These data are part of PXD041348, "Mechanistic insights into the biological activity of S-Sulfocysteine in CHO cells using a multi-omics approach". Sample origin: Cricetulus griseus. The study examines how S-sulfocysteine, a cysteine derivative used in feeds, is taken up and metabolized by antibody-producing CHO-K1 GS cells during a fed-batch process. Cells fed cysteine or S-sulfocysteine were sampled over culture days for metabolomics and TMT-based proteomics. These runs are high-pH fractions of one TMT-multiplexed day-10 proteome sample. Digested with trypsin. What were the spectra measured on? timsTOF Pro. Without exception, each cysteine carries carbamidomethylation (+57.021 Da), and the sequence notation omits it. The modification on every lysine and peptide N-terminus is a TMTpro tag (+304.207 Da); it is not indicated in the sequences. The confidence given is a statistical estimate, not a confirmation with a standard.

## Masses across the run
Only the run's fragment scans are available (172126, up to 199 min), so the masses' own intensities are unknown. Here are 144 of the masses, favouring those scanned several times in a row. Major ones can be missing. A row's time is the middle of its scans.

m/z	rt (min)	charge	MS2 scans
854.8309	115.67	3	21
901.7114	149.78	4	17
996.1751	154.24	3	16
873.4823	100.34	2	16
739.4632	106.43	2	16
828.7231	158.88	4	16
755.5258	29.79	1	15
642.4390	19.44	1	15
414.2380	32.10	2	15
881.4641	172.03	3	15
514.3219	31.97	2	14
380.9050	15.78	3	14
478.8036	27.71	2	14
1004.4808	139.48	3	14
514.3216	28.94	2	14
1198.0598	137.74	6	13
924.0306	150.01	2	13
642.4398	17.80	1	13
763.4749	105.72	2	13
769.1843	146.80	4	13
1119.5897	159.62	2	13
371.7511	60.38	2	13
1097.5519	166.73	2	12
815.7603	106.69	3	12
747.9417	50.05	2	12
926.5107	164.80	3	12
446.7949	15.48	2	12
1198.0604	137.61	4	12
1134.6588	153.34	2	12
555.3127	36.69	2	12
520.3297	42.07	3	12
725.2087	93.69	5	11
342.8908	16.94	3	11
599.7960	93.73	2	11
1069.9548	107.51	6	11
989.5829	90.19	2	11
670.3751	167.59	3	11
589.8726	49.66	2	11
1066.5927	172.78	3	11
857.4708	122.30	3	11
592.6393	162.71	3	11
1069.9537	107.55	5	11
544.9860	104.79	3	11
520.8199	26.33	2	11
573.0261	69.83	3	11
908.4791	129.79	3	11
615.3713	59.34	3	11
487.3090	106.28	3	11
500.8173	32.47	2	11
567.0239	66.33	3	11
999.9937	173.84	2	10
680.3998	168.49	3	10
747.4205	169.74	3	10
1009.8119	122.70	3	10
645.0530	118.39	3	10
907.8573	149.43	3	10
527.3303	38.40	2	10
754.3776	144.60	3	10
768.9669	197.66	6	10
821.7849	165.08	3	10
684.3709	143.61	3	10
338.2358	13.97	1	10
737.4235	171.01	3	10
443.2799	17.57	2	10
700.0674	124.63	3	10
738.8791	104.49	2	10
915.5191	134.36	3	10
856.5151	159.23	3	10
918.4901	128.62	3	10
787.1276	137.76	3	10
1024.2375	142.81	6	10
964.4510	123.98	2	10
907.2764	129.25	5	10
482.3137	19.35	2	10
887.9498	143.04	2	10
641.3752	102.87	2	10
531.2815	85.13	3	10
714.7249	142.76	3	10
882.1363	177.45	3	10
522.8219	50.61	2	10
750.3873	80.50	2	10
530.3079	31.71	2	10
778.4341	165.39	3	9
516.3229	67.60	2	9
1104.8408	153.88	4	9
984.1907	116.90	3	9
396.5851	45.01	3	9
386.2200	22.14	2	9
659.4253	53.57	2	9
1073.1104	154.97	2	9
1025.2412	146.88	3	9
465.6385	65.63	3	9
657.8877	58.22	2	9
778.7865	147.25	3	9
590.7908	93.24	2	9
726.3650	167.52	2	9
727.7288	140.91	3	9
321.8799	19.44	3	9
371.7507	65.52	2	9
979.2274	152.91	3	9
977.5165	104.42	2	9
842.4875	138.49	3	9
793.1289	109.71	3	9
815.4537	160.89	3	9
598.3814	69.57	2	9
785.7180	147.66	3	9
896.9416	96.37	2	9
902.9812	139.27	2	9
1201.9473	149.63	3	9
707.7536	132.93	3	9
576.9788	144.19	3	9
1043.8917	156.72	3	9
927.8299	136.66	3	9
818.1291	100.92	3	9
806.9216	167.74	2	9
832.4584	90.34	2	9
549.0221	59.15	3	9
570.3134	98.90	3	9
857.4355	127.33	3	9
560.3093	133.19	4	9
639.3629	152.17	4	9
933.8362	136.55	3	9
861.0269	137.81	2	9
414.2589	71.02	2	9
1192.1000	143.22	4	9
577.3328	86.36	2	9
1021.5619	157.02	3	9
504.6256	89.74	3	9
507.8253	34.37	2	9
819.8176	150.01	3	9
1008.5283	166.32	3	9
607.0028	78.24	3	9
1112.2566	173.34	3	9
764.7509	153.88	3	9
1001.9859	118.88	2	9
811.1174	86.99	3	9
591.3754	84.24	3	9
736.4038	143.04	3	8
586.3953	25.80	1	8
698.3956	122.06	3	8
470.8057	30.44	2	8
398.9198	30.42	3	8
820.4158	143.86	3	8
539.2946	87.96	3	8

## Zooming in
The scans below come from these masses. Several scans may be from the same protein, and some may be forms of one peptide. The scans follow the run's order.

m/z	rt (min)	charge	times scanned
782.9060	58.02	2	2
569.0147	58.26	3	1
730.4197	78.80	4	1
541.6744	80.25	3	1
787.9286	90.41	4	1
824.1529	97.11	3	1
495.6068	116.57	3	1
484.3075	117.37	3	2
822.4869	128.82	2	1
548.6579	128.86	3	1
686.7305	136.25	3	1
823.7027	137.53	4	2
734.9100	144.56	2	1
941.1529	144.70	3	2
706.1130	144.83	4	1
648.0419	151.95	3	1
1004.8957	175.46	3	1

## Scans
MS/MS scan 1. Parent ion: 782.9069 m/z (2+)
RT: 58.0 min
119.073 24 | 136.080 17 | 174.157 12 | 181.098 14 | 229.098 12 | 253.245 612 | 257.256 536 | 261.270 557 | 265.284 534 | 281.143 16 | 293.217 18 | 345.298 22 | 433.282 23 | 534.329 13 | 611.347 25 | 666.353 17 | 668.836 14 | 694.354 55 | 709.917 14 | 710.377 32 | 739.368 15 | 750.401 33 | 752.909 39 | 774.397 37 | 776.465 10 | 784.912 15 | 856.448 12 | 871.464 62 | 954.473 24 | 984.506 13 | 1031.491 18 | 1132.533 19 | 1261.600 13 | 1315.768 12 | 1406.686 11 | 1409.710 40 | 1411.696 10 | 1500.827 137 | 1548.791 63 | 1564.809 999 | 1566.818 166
Best candidate: QTCPYCK, 90%
Protein: RING finger protein (H671_3g8569, A0A061IBP6)
Peak labels: 1564.81 -> precursor, 871.46 -> y4, 694.35 -> b3, 774.40 -> precursor-17(2+), 611.35 -> y2, 954.47 -> b5, 1132.53 -> y6, 1031.49 -> y5, 666.35 -> a3, 534.33 -> b2

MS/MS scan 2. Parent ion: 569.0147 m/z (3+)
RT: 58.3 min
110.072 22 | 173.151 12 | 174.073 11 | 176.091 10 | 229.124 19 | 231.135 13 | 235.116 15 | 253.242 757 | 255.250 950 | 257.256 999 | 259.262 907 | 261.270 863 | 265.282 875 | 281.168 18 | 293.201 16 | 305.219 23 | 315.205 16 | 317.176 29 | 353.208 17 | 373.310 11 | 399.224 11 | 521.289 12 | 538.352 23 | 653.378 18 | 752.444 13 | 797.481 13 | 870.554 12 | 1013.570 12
Best candidate: TDKVDSK, 85%
Protein: ATP-dependent RNA helicase DDX42 (Ddx42, G3HCV0)
Peak labels: 538.35 -> y2, 653.38 -> y3, 752.44 -> y4, 521.29 -> b2

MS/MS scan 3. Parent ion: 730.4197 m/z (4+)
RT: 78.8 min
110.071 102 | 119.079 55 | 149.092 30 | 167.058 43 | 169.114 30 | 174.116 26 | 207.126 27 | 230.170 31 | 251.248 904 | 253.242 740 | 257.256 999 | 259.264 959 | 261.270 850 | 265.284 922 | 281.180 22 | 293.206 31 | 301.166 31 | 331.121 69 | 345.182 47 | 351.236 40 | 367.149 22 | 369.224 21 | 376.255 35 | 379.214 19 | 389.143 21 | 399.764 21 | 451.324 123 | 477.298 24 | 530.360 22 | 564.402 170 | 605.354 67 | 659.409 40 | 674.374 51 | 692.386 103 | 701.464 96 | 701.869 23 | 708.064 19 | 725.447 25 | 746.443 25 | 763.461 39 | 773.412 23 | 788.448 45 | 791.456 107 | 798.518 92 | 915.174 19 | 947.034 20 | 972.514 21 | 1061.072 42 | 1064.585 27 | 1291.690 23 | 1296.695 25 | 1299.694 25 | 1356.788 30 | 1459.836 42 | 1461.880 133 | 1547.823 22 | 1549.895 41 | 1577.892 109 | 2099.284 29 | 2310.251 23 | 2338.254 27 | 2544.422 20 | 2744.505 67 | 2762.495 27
Best candidate: ATQSVPKEEISNNNPHLK, 90%
Protein: GrpE protein homolog (I79_002045, G3GWC4)
Peak labels: 564.40 -> y2, 451.32 -> y1, 791.46 -> b5, 692.39 -> b4, 110.07 -> H immonium, 701.46 -> y3, 798.52 -> y4, 605.35 -> b3, 674.37 -> b4-18, 1459.84 -> precursor(2+), 1061.07 -> b14(2+), 351.24 -> y3(2+), 763.46 -> a5, 376.26 -> b1, 2338.25 -> b16-17, 1064.59 -> y13(2+), 477.30 -> b2, 399.76 -> y4(2+), 947.03 -> b12(2+)

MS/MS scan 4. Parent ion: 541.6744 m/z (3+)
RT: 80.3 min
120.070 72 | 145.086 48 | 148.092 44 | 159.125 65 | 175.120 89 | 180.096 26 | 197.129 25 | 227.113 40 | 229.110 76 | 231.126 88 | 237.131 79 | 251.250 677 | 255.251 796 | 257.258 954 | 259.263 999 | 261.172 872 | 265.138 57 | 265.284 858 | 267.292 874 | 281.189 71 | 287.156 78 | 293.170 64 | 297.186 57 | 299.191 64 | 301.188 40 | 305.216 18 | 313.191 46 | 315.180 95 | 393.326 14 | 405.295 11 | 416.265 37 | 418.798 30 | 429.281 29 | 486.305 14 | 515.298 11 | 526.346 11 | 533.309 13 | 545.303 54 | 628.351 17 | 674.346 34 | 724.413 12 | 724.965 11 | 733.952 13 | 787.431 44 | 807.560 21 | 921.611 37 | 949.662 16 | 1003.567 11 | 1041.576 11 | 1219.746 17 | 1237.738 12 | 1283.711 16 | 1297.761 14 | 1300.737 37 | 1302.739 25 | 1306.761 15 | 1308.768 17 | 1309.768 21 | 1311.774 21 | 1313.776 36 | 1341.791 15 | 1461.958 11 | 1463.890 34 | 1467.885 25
Best candidate: VKLEEQLR, 90%
Protein: GrpE protein homolog (I79_002045, G3GWC4)
Peak labels: 175.12 -> y1, 545.30 -> y4, 787.43 -> y6, 416.27 -> y3, 674.35 -> y5, 418.80 -> b2(2+), 305.22 -> whole tag, 1219.75 -> y7, 949.66 -> b3, 724.97 -> b7(2+)

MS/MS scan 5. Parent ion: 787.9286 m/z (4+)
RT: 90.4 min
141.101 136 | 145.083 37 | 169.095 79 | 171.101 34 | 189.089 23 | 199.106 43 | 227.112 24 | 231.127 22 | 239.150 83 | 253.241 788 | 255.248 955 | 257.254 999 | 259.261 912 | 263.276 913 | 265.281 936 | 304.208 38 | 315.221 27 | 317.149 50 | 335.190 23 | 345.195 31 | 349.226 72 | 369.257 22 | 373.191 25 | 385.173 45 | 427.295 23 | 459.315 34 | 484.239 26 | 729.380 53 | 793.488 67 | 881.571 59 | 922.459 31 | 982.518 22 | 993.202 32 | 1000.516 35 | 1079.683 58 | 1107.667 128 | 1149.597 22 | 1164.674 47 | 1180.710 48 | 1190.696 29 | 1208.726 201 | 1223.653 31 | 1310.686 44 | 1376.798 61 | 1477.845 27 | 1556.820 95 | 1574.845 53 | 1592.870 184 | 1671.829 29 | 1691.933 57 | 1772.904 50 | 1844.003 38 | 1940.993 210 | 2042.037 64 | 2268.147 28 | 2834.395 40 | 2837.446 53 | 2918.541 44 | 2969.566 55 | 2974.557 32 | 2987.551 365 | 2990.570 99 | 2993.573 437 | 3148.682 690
Best candidate: KGSPETPATDVFSATEEGEKR, 99%
Protein: 26S proteasome non-ATPase regulatory subunit 12 (Psmd12, G3HCS4)
Peak labels: 3148.68 -> precursor, 1940.99 -> y15, 1208.73 -> b6, 1592.87 -> b10, 1107.67 -> b5, 1556.82 -> y11, 793.49 -> y4, 2042.04 -> y16, 1376.80 -> b8, 881.57 -> b3, 1691.93 -> b11, 1574.85 -> b10-18, 729.38 -> y10(2+), 1772.90 -> y13, 1180.71 -> a6, 1310.69 -> y9, 2974.56 -> b20, 922.46 -> y14(2+), 1223.65 -> y8, 1671.83 -> y12, 1190.70 -> b6-18, 2268.15 -> y18, 1477.85 -> b9, 369.26 -> b1(2+)

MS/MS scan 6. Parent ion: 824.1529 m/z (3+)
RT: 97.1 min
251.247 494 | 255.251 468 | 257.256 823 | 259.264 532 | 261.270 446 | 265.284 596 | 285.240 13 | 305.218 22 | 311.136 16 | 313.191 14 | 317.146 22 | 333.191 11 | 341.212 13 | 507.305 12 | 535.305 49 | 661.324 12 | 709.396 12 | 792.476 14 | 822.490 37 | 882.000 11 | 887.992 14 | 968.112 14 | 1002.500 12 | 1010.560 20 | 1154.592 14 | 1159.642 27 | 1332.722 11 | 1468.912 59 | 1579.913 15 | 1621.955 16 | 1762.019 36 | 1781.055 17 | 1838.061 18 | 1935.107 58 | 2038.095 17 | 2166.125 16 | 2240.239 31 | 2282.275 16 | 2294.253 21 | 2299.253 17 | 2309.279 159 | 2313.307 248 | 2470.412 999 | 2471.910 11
Best candidate: TEPPSADKTLLEEK, 90%
Protein: GrpE protein homolog (I79_002045, G3GWC4)
Peak labels: 2470.41 -> precursor, 1468.91 -> y7, 535.31 -> b2, 822.49 -> y4, 1762.02 -> b11, 1010.56 -> b13(2+), 792.48 -> y8(2+), 507.31 -> a2, 709.40 -> y3, 1002.50 -> b7

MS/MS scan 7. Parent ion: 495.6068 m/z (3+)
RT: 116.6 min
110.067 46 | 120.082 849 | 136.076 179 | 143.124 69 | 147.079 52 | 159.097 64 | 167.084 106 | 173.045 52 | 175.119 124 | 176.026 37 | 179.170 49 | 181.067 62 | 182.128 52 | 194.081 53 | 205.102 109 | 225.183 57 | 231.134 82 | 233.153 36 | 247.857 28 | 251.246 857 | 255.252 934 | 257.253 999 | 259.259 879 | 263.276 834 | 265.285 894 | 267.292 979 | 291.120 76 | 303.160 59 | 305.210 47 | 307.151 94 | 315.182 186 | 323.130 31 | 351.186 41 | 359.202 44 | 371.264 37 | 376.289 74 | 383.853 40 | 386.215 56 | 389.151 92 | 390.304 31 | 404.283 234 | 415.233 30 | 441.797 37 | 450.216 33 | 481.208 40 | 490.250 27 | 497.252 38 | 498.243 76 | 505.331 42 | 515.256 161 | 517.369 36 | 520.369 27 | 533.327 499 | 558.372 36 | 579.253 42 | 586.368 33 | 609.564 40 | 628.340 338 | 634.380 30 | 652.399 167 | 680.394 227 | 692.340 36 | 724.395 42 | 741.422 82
Best candidate: VEFILEQM(ox)R, 99%
Protein: 26S proteasome non-ATPase regulatory subunit 12 (Psmd12, G3HCS4)
Peak labels: 120.08 -> F immonium, 533.33 -> b2, 628.34 -> y5-64, 404.28 -> b1, 680.39 -> b3, 652.40 -> a3, 515.26 -> y4-64, 175.12 -> y1, 741.42 -> y6-64, 376.29 -> a1, 386.22 -> y3-64, 505.33 -> a2, 579.25 -> y4, 692.34 -> y5, 450.22 -> y3

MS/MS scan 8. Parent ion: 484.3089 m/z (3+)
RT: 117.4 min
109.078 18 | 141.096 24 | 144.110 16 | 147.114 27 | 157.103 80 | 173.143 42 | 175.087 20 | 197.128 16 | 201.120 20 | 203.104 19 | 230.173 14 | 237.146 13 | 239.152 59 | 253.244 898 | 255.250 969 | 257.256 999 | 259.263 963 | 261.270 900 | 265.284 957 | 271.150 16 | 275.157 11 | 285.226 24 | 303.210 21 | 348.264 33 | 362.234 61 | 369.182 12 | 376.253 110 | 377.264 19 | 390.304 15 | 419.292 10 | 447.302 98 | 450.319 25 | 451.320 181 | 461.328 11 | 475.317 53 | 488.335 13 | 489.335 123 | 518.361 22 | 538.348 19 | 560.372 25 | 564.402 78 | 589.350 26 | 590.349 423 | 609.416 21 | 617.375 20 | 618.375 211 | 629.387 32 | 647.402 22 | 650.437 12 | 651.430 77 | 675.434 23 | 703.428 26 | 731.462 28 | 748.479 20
Best candidate: GLDIPSIK, 90%
Protein: ATP-dependent RNA helicase DDX42 (Ddx42, G3HCV0)
Peak labels: 590.35 -> b3, 451.32 -> y1, 564.40 -> y2, 651.43 -> y3, 362.23 -> b1, 475.32 -> b2, 731.46 -> y4-17, 703.43 -> b4, 675.43 -> a4, 748.48 -> y4

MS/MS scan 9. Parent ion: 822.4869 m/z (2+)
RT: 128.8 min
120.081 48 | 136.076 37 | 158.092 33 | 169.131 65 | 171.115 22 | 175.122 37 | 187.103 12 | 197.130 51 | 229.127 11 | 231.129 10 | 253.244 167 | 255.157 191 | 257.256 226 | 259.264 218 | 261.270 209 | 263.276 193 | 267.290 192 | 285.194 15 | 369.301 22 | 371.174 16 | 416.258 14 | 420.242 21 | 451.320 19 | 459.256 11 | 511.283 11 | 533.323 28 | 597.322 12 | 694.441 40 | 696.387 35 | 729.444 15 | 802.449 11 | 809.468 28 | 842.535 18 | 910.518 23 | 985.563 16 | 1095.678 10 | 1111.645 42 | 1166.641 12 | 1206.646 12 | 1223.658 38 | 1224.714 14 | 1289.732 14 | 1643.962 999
Best candidate: DIPVLVATDVAAR, 90%
Protein: ATP-dependent RNA helicase DDX42 (Ddx42, G3HCV0)
Peak labels: 1643.96 -> precursor, 1111.65 -> y11, 175.12 -> y1, 158.09 -> y1-17, 533.32 -> b2, 420.24 -> b1, 842.54 -> b5, 729.44 -> b4, 1224.71 -> y12, 416.26 -> y4, 229.13 -> y2-17, 802.45 -> y8, 1095.68 -> b8-18
Likely also present: EYVLTQQGFIYQGSVK, charge 3, m/z 823.46; its peaks: 451.32 -> y1, 597.32 -> b2, 694.44 -> y4, 696.39 -> b3, 809.47 -> b4, 910.52 -> b5, 985.56 -> y6, 1166.64 -> b7, 1223.66 -> b8

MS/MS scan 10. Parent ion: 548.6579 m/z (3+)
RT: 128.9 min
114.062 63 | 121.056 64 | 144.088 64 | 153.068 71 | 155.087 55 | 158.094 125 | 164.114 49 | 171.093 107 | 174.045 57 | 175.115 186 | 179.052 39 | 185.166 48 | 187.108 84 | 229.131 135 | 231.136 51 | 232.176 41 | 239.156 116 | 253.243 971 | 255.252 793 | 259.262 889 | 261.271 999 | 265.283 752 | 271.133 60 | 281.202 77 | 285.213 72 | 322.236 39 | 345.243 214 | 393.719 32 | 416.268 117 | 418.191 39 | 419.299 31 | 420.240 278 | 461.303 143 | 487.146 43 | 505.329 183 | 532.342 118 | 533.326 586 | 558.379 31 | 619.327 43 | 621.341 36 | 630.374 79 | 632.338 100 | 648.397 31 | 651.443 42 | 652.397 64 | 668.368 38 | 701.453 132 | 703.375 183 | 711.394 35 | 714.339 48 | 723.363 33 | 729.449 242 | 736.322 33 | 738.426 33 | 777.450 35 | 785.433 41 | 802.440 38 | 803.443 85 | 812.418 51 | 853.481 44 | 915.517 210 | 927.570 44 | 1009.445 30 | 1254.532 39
The same neutral mass as scan 9, in a different charge state and at about the same time. Recurring here: scan 9's b1, b2, b4, y4 and y8.
Best candidate: DIPVLVATDVAAR, 99%
Protein: ATP-dependent RNA helicase DDX42 (Ddx42, G3HCV0)
Peak labels: 533.33 -> b2, 420.24 -> b1, 729.45 -> b4, 915.52 -> y9, 703.38 -> y7, 505.33 -> a2, 229.13 -> y2-17, 701.45 -> a4, 158.09 -> y1-17, 416.27 -> y4, 632.34 -> y6, 630.37 -> b3, 802.44 -> y8

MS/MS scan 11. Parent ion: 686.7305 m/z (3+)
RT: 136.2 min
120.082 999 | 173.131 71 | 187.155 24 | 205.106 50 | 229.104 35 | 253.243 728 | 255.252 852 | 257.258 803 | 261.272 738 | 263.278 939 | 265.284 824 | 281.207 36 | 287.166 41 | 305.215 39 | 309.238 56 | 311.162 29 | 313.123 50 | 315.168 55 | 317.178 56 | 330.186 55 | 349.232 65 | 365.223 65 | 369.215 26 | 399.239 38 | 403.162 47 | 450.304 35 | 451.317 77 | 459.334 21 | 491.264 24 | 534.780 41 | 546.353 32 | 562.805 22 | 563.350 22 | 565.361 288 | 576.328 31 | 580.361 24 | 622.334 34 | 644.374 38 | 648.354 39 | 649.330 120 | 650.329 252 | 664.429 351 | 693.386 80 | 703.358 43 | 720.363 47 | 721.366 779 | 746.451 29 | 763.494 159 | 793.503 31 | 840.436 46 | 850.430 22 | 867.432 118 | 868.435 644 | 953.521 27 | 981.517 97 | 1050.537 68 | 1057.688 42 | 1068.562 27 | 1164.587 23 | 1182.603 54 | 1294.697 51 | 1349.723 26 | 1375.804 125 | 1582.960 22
Best candidate: ESEAFLSNLVVNK, 99%
Protein: 26S proteasome non-ATPase regulatory subunit 12 (Psmd12, G3HCS4)
Peak labels: 120.08 -> F immonium, 721.37 -> b4, 868.44 -> b5, 664.43 -> y3, 565.36 -> y2, 650.33 -> b3, 763.49 -> y4, 981.52 -> b6, 451.32 -> y1, 1050.54 -> b7-18, 315.17 -> LSN internal, 840.44 -> a5, 703.36 -> b4-18, 305.22 -> whole tag, 622.33 -> a3, 953.52 -> a6, 1164.59 -> b8-18, 850.43 -> b5-18

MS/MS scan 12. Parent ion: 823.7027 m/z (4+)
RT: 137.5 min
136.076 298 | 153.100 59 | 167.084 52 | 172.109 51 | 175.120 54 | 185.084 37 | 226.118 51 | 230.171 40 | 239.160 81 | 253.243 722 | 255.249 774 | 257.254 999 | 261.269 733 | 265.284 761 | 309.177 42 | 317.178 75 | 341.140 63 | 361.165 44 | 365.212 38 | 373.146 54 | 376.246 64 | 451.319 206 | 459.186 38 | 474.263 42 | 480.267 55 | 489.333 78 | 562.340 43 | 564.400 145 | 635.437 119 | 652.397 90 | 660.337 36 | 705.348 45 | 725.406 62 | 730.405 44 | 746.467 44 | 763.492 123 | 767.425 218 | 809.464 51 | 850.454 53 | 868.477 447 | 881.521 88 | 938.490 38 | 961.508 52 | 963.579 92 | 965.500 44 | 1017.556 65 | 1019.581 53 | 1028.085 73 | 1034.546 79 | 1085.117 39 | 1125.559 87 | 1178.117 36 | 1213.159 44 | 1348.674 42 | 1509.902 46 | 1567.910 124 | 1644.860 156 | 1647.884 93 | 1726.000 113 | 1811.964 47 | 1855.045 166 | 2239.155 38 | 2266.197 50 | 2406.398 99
Best candidate: AIYDTPCIQAESEKWQQALK, 99%
Protein: 26S proteasome non-ATPase regulatory subunit 12 (Psmd12, G3HCS4)
Peak labels: 868.48 -> b5, 136.08 -> Y immonium, 767.43 -> b4, 451.32 -> y1, 1855.05 -> y10, 564.40 -> y2, 763.49 -> y4, 635.44 -> y3, 1726.00 -> y9, 652.40 -> b3, 1125.56 -> b7, 489.33 -> b2, 376.25 -> b1, 850.45 -> b5-18, 1509.90 -> y7, 746.47 -> y4-17, 1348.67 -> b9-18

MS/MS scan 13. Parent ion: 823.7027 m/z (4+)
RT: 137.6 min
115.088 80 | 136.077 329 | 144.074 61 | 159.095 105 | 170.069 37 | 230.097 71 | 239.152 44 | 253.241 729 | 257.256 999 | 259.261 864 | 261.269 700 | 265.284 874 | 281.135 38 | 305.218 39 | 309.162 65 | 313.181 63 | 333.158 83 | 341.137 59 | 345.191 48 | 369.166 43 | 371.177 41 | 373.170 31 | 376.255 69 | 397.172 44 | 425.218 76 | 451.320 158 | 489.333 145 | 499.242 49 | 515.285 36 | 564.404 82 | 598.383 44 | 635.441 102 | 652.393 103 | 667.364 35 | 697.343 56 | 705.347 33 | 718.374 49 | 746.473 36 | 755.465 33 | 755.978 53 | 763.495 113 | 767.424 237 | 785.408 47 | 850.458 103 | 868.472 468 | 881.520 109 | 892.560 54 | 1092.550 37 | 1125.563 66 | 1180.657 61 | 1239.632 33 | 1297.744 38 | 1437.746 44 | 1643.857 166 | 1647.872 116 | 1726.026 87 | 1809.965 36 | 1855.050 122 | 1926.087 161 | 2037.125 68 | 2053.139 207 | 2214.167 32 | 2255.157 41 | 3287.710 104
The same precursor as scan 12 and at about the same time. Shared peaks include that scan's b5, b7, y1, y2, y3, y4, y9 and y10.
Best candidate: AIYDTPCIQAESEKWQQALK, 99%
Protein: 26S proteasome non-ATPase regulatory subunit 12 (Psmd12, G3HCS4)
Peak labels: 868.47 -> b5, 136.08 -> Y immonium, 767.42 -> b4, 1926.09 -> y11, 451.32 -> y1, 489.33 -> b2, 1855.05 -> y10, 763.50 -> y4, 850.46 -> b5-18, 652.39 -> b3, 635.44 -> y3, 1726.03 -> y9, 564.40 -> y2, 376.26 -> b1, 2037.13 -> y12-17, 1125.56 -> b7, 1437.75 -> b10, 371.18 -> PCI internal, 746.47 -> y4-17, 755.47 -> y7(2+)

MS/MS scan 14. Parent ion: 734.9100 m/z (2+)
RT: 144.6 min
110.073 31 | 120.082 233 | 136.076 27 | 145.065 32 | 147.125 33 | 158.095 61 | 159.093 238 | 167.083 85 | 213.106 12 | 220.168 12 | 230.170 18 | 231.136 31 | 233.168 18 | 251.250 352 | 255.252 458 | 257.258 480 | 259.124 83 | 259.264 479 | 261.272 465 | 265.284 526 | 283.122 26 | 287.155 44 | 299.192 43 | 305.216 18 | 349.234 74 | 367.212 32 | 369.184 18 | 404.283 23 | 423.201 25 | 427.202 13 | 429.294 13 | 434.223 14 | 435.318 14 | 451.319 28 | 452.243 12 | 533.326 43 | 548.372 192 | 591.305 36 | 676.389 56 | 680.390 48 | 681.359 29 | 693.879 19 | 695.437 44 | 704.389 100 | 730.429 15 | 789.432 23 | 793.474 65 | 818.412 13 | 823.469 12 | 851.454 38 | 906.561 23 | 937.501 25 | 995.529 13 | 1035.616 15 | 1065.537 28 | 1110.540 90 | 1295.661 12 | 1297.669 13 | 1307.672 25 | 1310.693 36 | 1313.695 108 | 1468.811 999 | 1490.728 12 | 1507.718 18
Relative to scan 7, the neutral mass is about 15.99 Da lighter. Recurring here: that scan's b1, b2 and b3. Shifted by that mass: that scan's y3 to 434.22.
Best candidate: VEFILEQMR, 90%
Protein: 26S proteasome non-ATPase regulatory subunit 12 (Psmd12, G3HCS4)
Peak labels: 1468.81 -> precursor, 120.08 -> F immonium, 793.47 -> b4, 158.10 -> y1-17, 680.39 -> b3, 533.33 -> b2, 1065.54 -> y8, 789.43 -> y6, 906.56 -> b5, 404.28 -> b1, 305.22 -> whole tag, 1035.62 -> b6, 434.22 -> y3

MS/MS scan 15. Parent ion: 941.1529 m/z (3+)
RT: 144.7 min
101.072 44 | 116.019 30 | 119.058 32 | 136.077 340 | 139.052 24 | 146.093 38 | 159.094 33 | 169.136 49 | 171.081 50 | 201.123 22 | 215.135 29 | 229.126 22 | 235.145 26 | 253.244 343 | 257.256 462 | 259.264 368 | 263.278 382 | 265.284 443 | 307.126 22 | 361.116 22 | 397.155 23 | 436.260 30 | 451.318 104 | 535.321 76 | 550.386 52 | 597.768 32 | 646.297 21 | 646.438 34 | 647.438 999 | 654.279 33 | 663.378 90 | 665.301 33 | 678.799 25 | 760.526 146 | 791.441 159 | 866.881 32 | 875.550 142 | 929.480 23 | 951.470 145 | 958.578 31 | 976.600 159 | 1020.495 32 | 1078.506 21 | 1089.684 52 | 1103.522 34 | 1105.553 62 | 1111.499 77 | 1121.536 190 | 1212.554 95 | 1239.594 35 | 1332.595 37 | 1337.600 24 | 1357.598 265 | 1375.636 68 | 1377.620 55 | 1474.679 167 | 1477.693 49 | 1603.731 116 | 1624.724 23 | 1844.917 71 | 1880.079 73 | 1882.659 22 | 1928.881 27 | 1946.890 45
Best candidate: MVQQCCTYVEEITDLPVK, 99%
Protein: 26S proteasome non-ATPase regulatory subunit 12 (Psmd12, G3HCS4)
Peak labels: 647.44 -> y3, 136.08 -> Y immonium, 1357.60 -> b8-18, 1474.68 -> b9, 791.44 -> b4, 976.60 -> y6, 760.53 -> y4, 951.47 -> b5, 875.55 -> y5, 1603.73 -> b10, 451.32 -> y1, 1212.55 -> b7, 663.38 -> b3, 1111.50 -> b6, 535.32 -> b2, 1375.64 -> b8, 550.39 -> y2, 1089.68 -> y7, 1946.89 -> b13, 101.07 -> Q immonium, 958.58 -> y6-18, 436.26 -> b1, 1928.88 -> b13-18

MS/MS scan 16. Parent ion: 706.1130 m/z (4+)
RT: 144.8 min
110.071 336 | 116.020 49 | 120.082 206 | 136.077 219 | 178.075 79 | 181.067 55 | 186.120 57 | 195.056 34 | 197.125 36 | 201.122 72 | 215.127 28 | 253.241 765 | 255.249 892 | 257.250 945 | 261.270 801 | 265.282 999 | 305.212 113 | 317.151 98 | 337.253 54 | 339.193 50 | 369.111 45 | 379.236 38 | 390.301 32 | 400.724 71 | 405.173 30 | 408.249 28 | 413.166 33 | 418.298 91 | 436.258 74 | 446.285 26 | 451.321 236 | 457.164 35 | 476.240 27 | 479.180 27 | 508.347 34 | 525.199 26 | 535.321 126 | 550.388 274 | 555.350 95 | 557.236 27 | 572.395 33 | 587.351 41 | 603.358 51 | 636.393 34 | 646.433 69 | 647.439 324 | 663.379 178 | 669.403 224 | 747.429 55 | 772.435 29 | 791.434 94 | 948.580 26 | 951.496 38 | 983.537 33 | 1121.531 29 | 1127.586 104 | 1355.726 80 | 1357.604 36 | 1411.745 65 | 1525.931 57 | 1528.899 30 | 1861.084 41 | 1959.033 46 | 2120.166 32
Same neutral mass as scan 15, at another charge and at about the same time. Shared peaks include scan 15's b1, b2, b3, b4, y1, y2 and y3.
Best candidate: MVQQCCTYVEEITDLPVK, 90%
Protein: 26S proteasome non-ATPase regulatory subunit 12 (Psmd12, G3HCS4)
Peak labels: 647.44 -> y3, 550.39 -> y2, 451.32 -> y1, 136.08 -> Y immonium, 663.38 -> b3, 535.32 -> b2, 305.21 -> whole tag, 791.43 -> b4, 436.26 -> b1, 1357.60 -> b8-18

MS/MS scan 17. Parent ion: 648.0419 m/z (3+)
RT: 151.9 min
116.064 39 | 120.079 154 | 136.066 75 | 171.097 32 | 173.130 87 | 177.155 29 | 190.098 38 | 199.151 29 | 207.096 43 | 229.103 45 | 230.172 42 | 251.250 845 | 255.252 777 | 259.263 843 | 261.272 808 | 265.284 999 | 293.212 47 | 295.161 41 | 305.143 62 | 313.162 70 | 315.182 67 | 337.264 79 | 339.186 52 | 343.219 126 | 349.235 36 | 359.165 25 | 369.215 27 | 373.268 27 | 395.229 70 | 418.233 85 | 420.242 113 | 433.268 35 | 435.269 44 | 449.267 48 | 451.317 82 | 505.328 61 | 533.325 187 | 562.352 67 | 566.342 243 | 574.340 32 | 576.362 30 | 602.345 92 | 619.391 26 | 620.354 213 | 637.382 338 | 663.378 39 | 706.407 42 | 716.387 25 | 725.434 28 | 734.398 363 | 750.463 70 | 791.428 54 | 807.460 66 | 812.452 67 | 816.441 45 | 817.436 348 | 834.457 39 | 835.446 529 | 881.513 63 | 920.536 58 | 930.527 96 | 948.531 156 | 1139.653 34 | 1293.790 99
Best candidate: DISNTLIMLADK, 99%
Protein: Metastasis-associated protein MTA3 (A0A8C2M3S7)
Peak labels: 835.45 -> b5, 734.40 -> b4, 817.44 -> b5-18, 637.38 -> y3, 566.34 -> y2, 620.35 -> b3, 533.33 -> b2, 948.53 -> b6, 420.24 -> b1, 930.53 -> b6-18, 602.35 -> b3-18, 451.32 -> y1, 750.46 -> y4, 881.51 -> y5, 505.33 -> a2, 920.54 -> a6, 706.41 -> a4, 716.39 -> b4-18

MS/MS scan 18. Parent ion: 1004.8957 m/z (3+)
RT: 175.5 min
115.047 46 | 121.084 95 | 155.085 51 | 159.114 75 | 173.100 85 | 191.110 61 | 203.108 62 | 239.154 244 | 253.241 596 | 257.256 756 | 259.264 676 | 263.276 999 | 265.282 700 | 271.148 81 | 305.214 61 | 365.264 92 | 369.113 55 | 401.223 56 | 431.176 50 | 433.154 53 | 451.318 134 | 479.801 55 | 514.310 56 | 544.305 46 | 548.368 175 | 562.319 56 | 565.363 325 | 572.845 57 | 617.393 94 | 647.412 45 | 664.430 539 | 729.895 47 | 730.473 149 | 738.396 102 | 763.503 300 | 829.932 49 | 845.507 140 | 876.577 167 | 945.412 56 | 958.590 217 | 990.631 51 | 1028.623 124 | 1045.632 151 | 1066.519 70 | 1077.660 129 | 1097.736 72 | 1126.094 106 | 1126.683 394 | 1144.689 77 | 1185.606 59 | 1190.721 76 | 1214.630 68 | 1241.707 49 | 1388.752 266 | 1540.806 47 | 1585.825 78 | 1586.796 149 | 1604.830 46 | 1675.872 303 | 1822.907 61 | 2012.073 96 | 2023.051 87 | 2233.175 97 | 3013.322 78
Relative to scan 11, this peptide measures about 954.50 Da heavier. Recurring here: scan 11's y1, y2, y3 and y4. Moved by the same mass: that scan's b3 to 1604.83 (b12 here), b4 to 1675.87 (b13 here), b5 to 1822.91 (b14 here).
Best candidate: AQLLDLSVDESEAFLSNLVVNK, 99%
Protein: 26S proteasome non-ATPase regulatory subunit 12 (Psmd12, G3HCS4)
Peak labels: 664.43 -> y3, 1126.68 -> b8-18, 565.36 -> y2, 1675.87 -> b13, 763.50 -> y4, 1388.75 -> b10, 958.59 -> b6, 876.58 -> y5, 1045.63 -> b7, 1586.80 -> b12-18, 730.47 -> b4, 845.51 -> b5, 451.32 -> y1, 1077.66 -> y7, 2233.18 -> b18-17, 617.39 -> b3, 2023.05 -> b16, 1144.69 -> b8, 1190.72 -> y8, 305.21 -> whole tag, 1822.91 -> b14, 990.63 -> y6, 431.18 -> SVDE internal, 1241.71 -> b9-18, 1604.83 -> b12, 647.41 -> y3-17

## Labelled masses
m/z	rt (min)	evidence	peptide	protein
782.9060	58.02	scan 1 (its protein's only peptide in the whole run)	QTCPYCK	RING finger protein (A0A061IBP6) (rests on one peptide)
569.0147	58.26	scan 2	TDKVDSK	Ddx42
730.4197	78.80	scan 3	ATQSVPKEEISNNNPHLK	GrpE protein homolog (G3GWC4)
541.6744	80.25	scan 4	VKLEEQLR	GrpE protein homolog (G3GWC4)
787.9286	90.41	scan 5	KGSPETPATDVFSATEEGEKR	Psmd12
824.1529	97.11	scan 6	TEPPSADKTLLEEK	GrpE protein homolog (G3GWC4)
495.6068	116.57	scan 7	VEFILEQM(ox)R	Psmd12
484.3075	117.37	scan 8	GLDIPSIK	Ddx42
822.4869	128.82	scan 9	DIPVLVATDVAAR	Ddx42
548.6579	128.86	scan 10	DIPVLVATDVAAR	Ddx42
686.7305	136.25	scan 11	ESEAFLSNLVVNK	Psmd12
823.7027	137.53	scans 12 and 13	AIYDTPCIQAESEKWQQALK	Psmd12
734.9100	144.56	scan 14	VEFILEQMR	Psmd12
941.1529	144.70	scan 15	MVQQCCTYVEEITDLPVK	Psmd12
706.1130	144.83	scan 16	MVQQCCTYVEEITDLPVK	Psmd12
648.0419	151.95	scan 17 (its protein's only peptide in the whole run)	DISNTLIMLADK	Metastasis-associated protein MTA3 (A0A8C2M3S7) (rests on one peptide)
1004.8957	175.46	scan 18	AQLLDLSVDESEAFLSNLVVNK	Psmd12

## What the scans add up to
- Scans 2, 8, 9 and 10: 3 peptides of ATP-dependent RNA helicase DDX42 (Ddx42, G3HCV0). These scans cover residues 547-567 and 899-905 of its 928 residues.
- Scans 3, 4 and 6: 3 peptides of GrpE protein homolog (I79_002045, G3GWC4). These scans cover residues 105-126 and 175-192 of its 271 residues.
- Scans 5, 7, 11, 12, 13, 14, 15, 16 and 18: 6 peptides of 26S proteasome non-ATPase regulatory subunit 12 (Psmd12, G3HCS4). These scans cover residues 104-121, 183-191, 249-268, 330-350 and 379-400 of its 456 residues.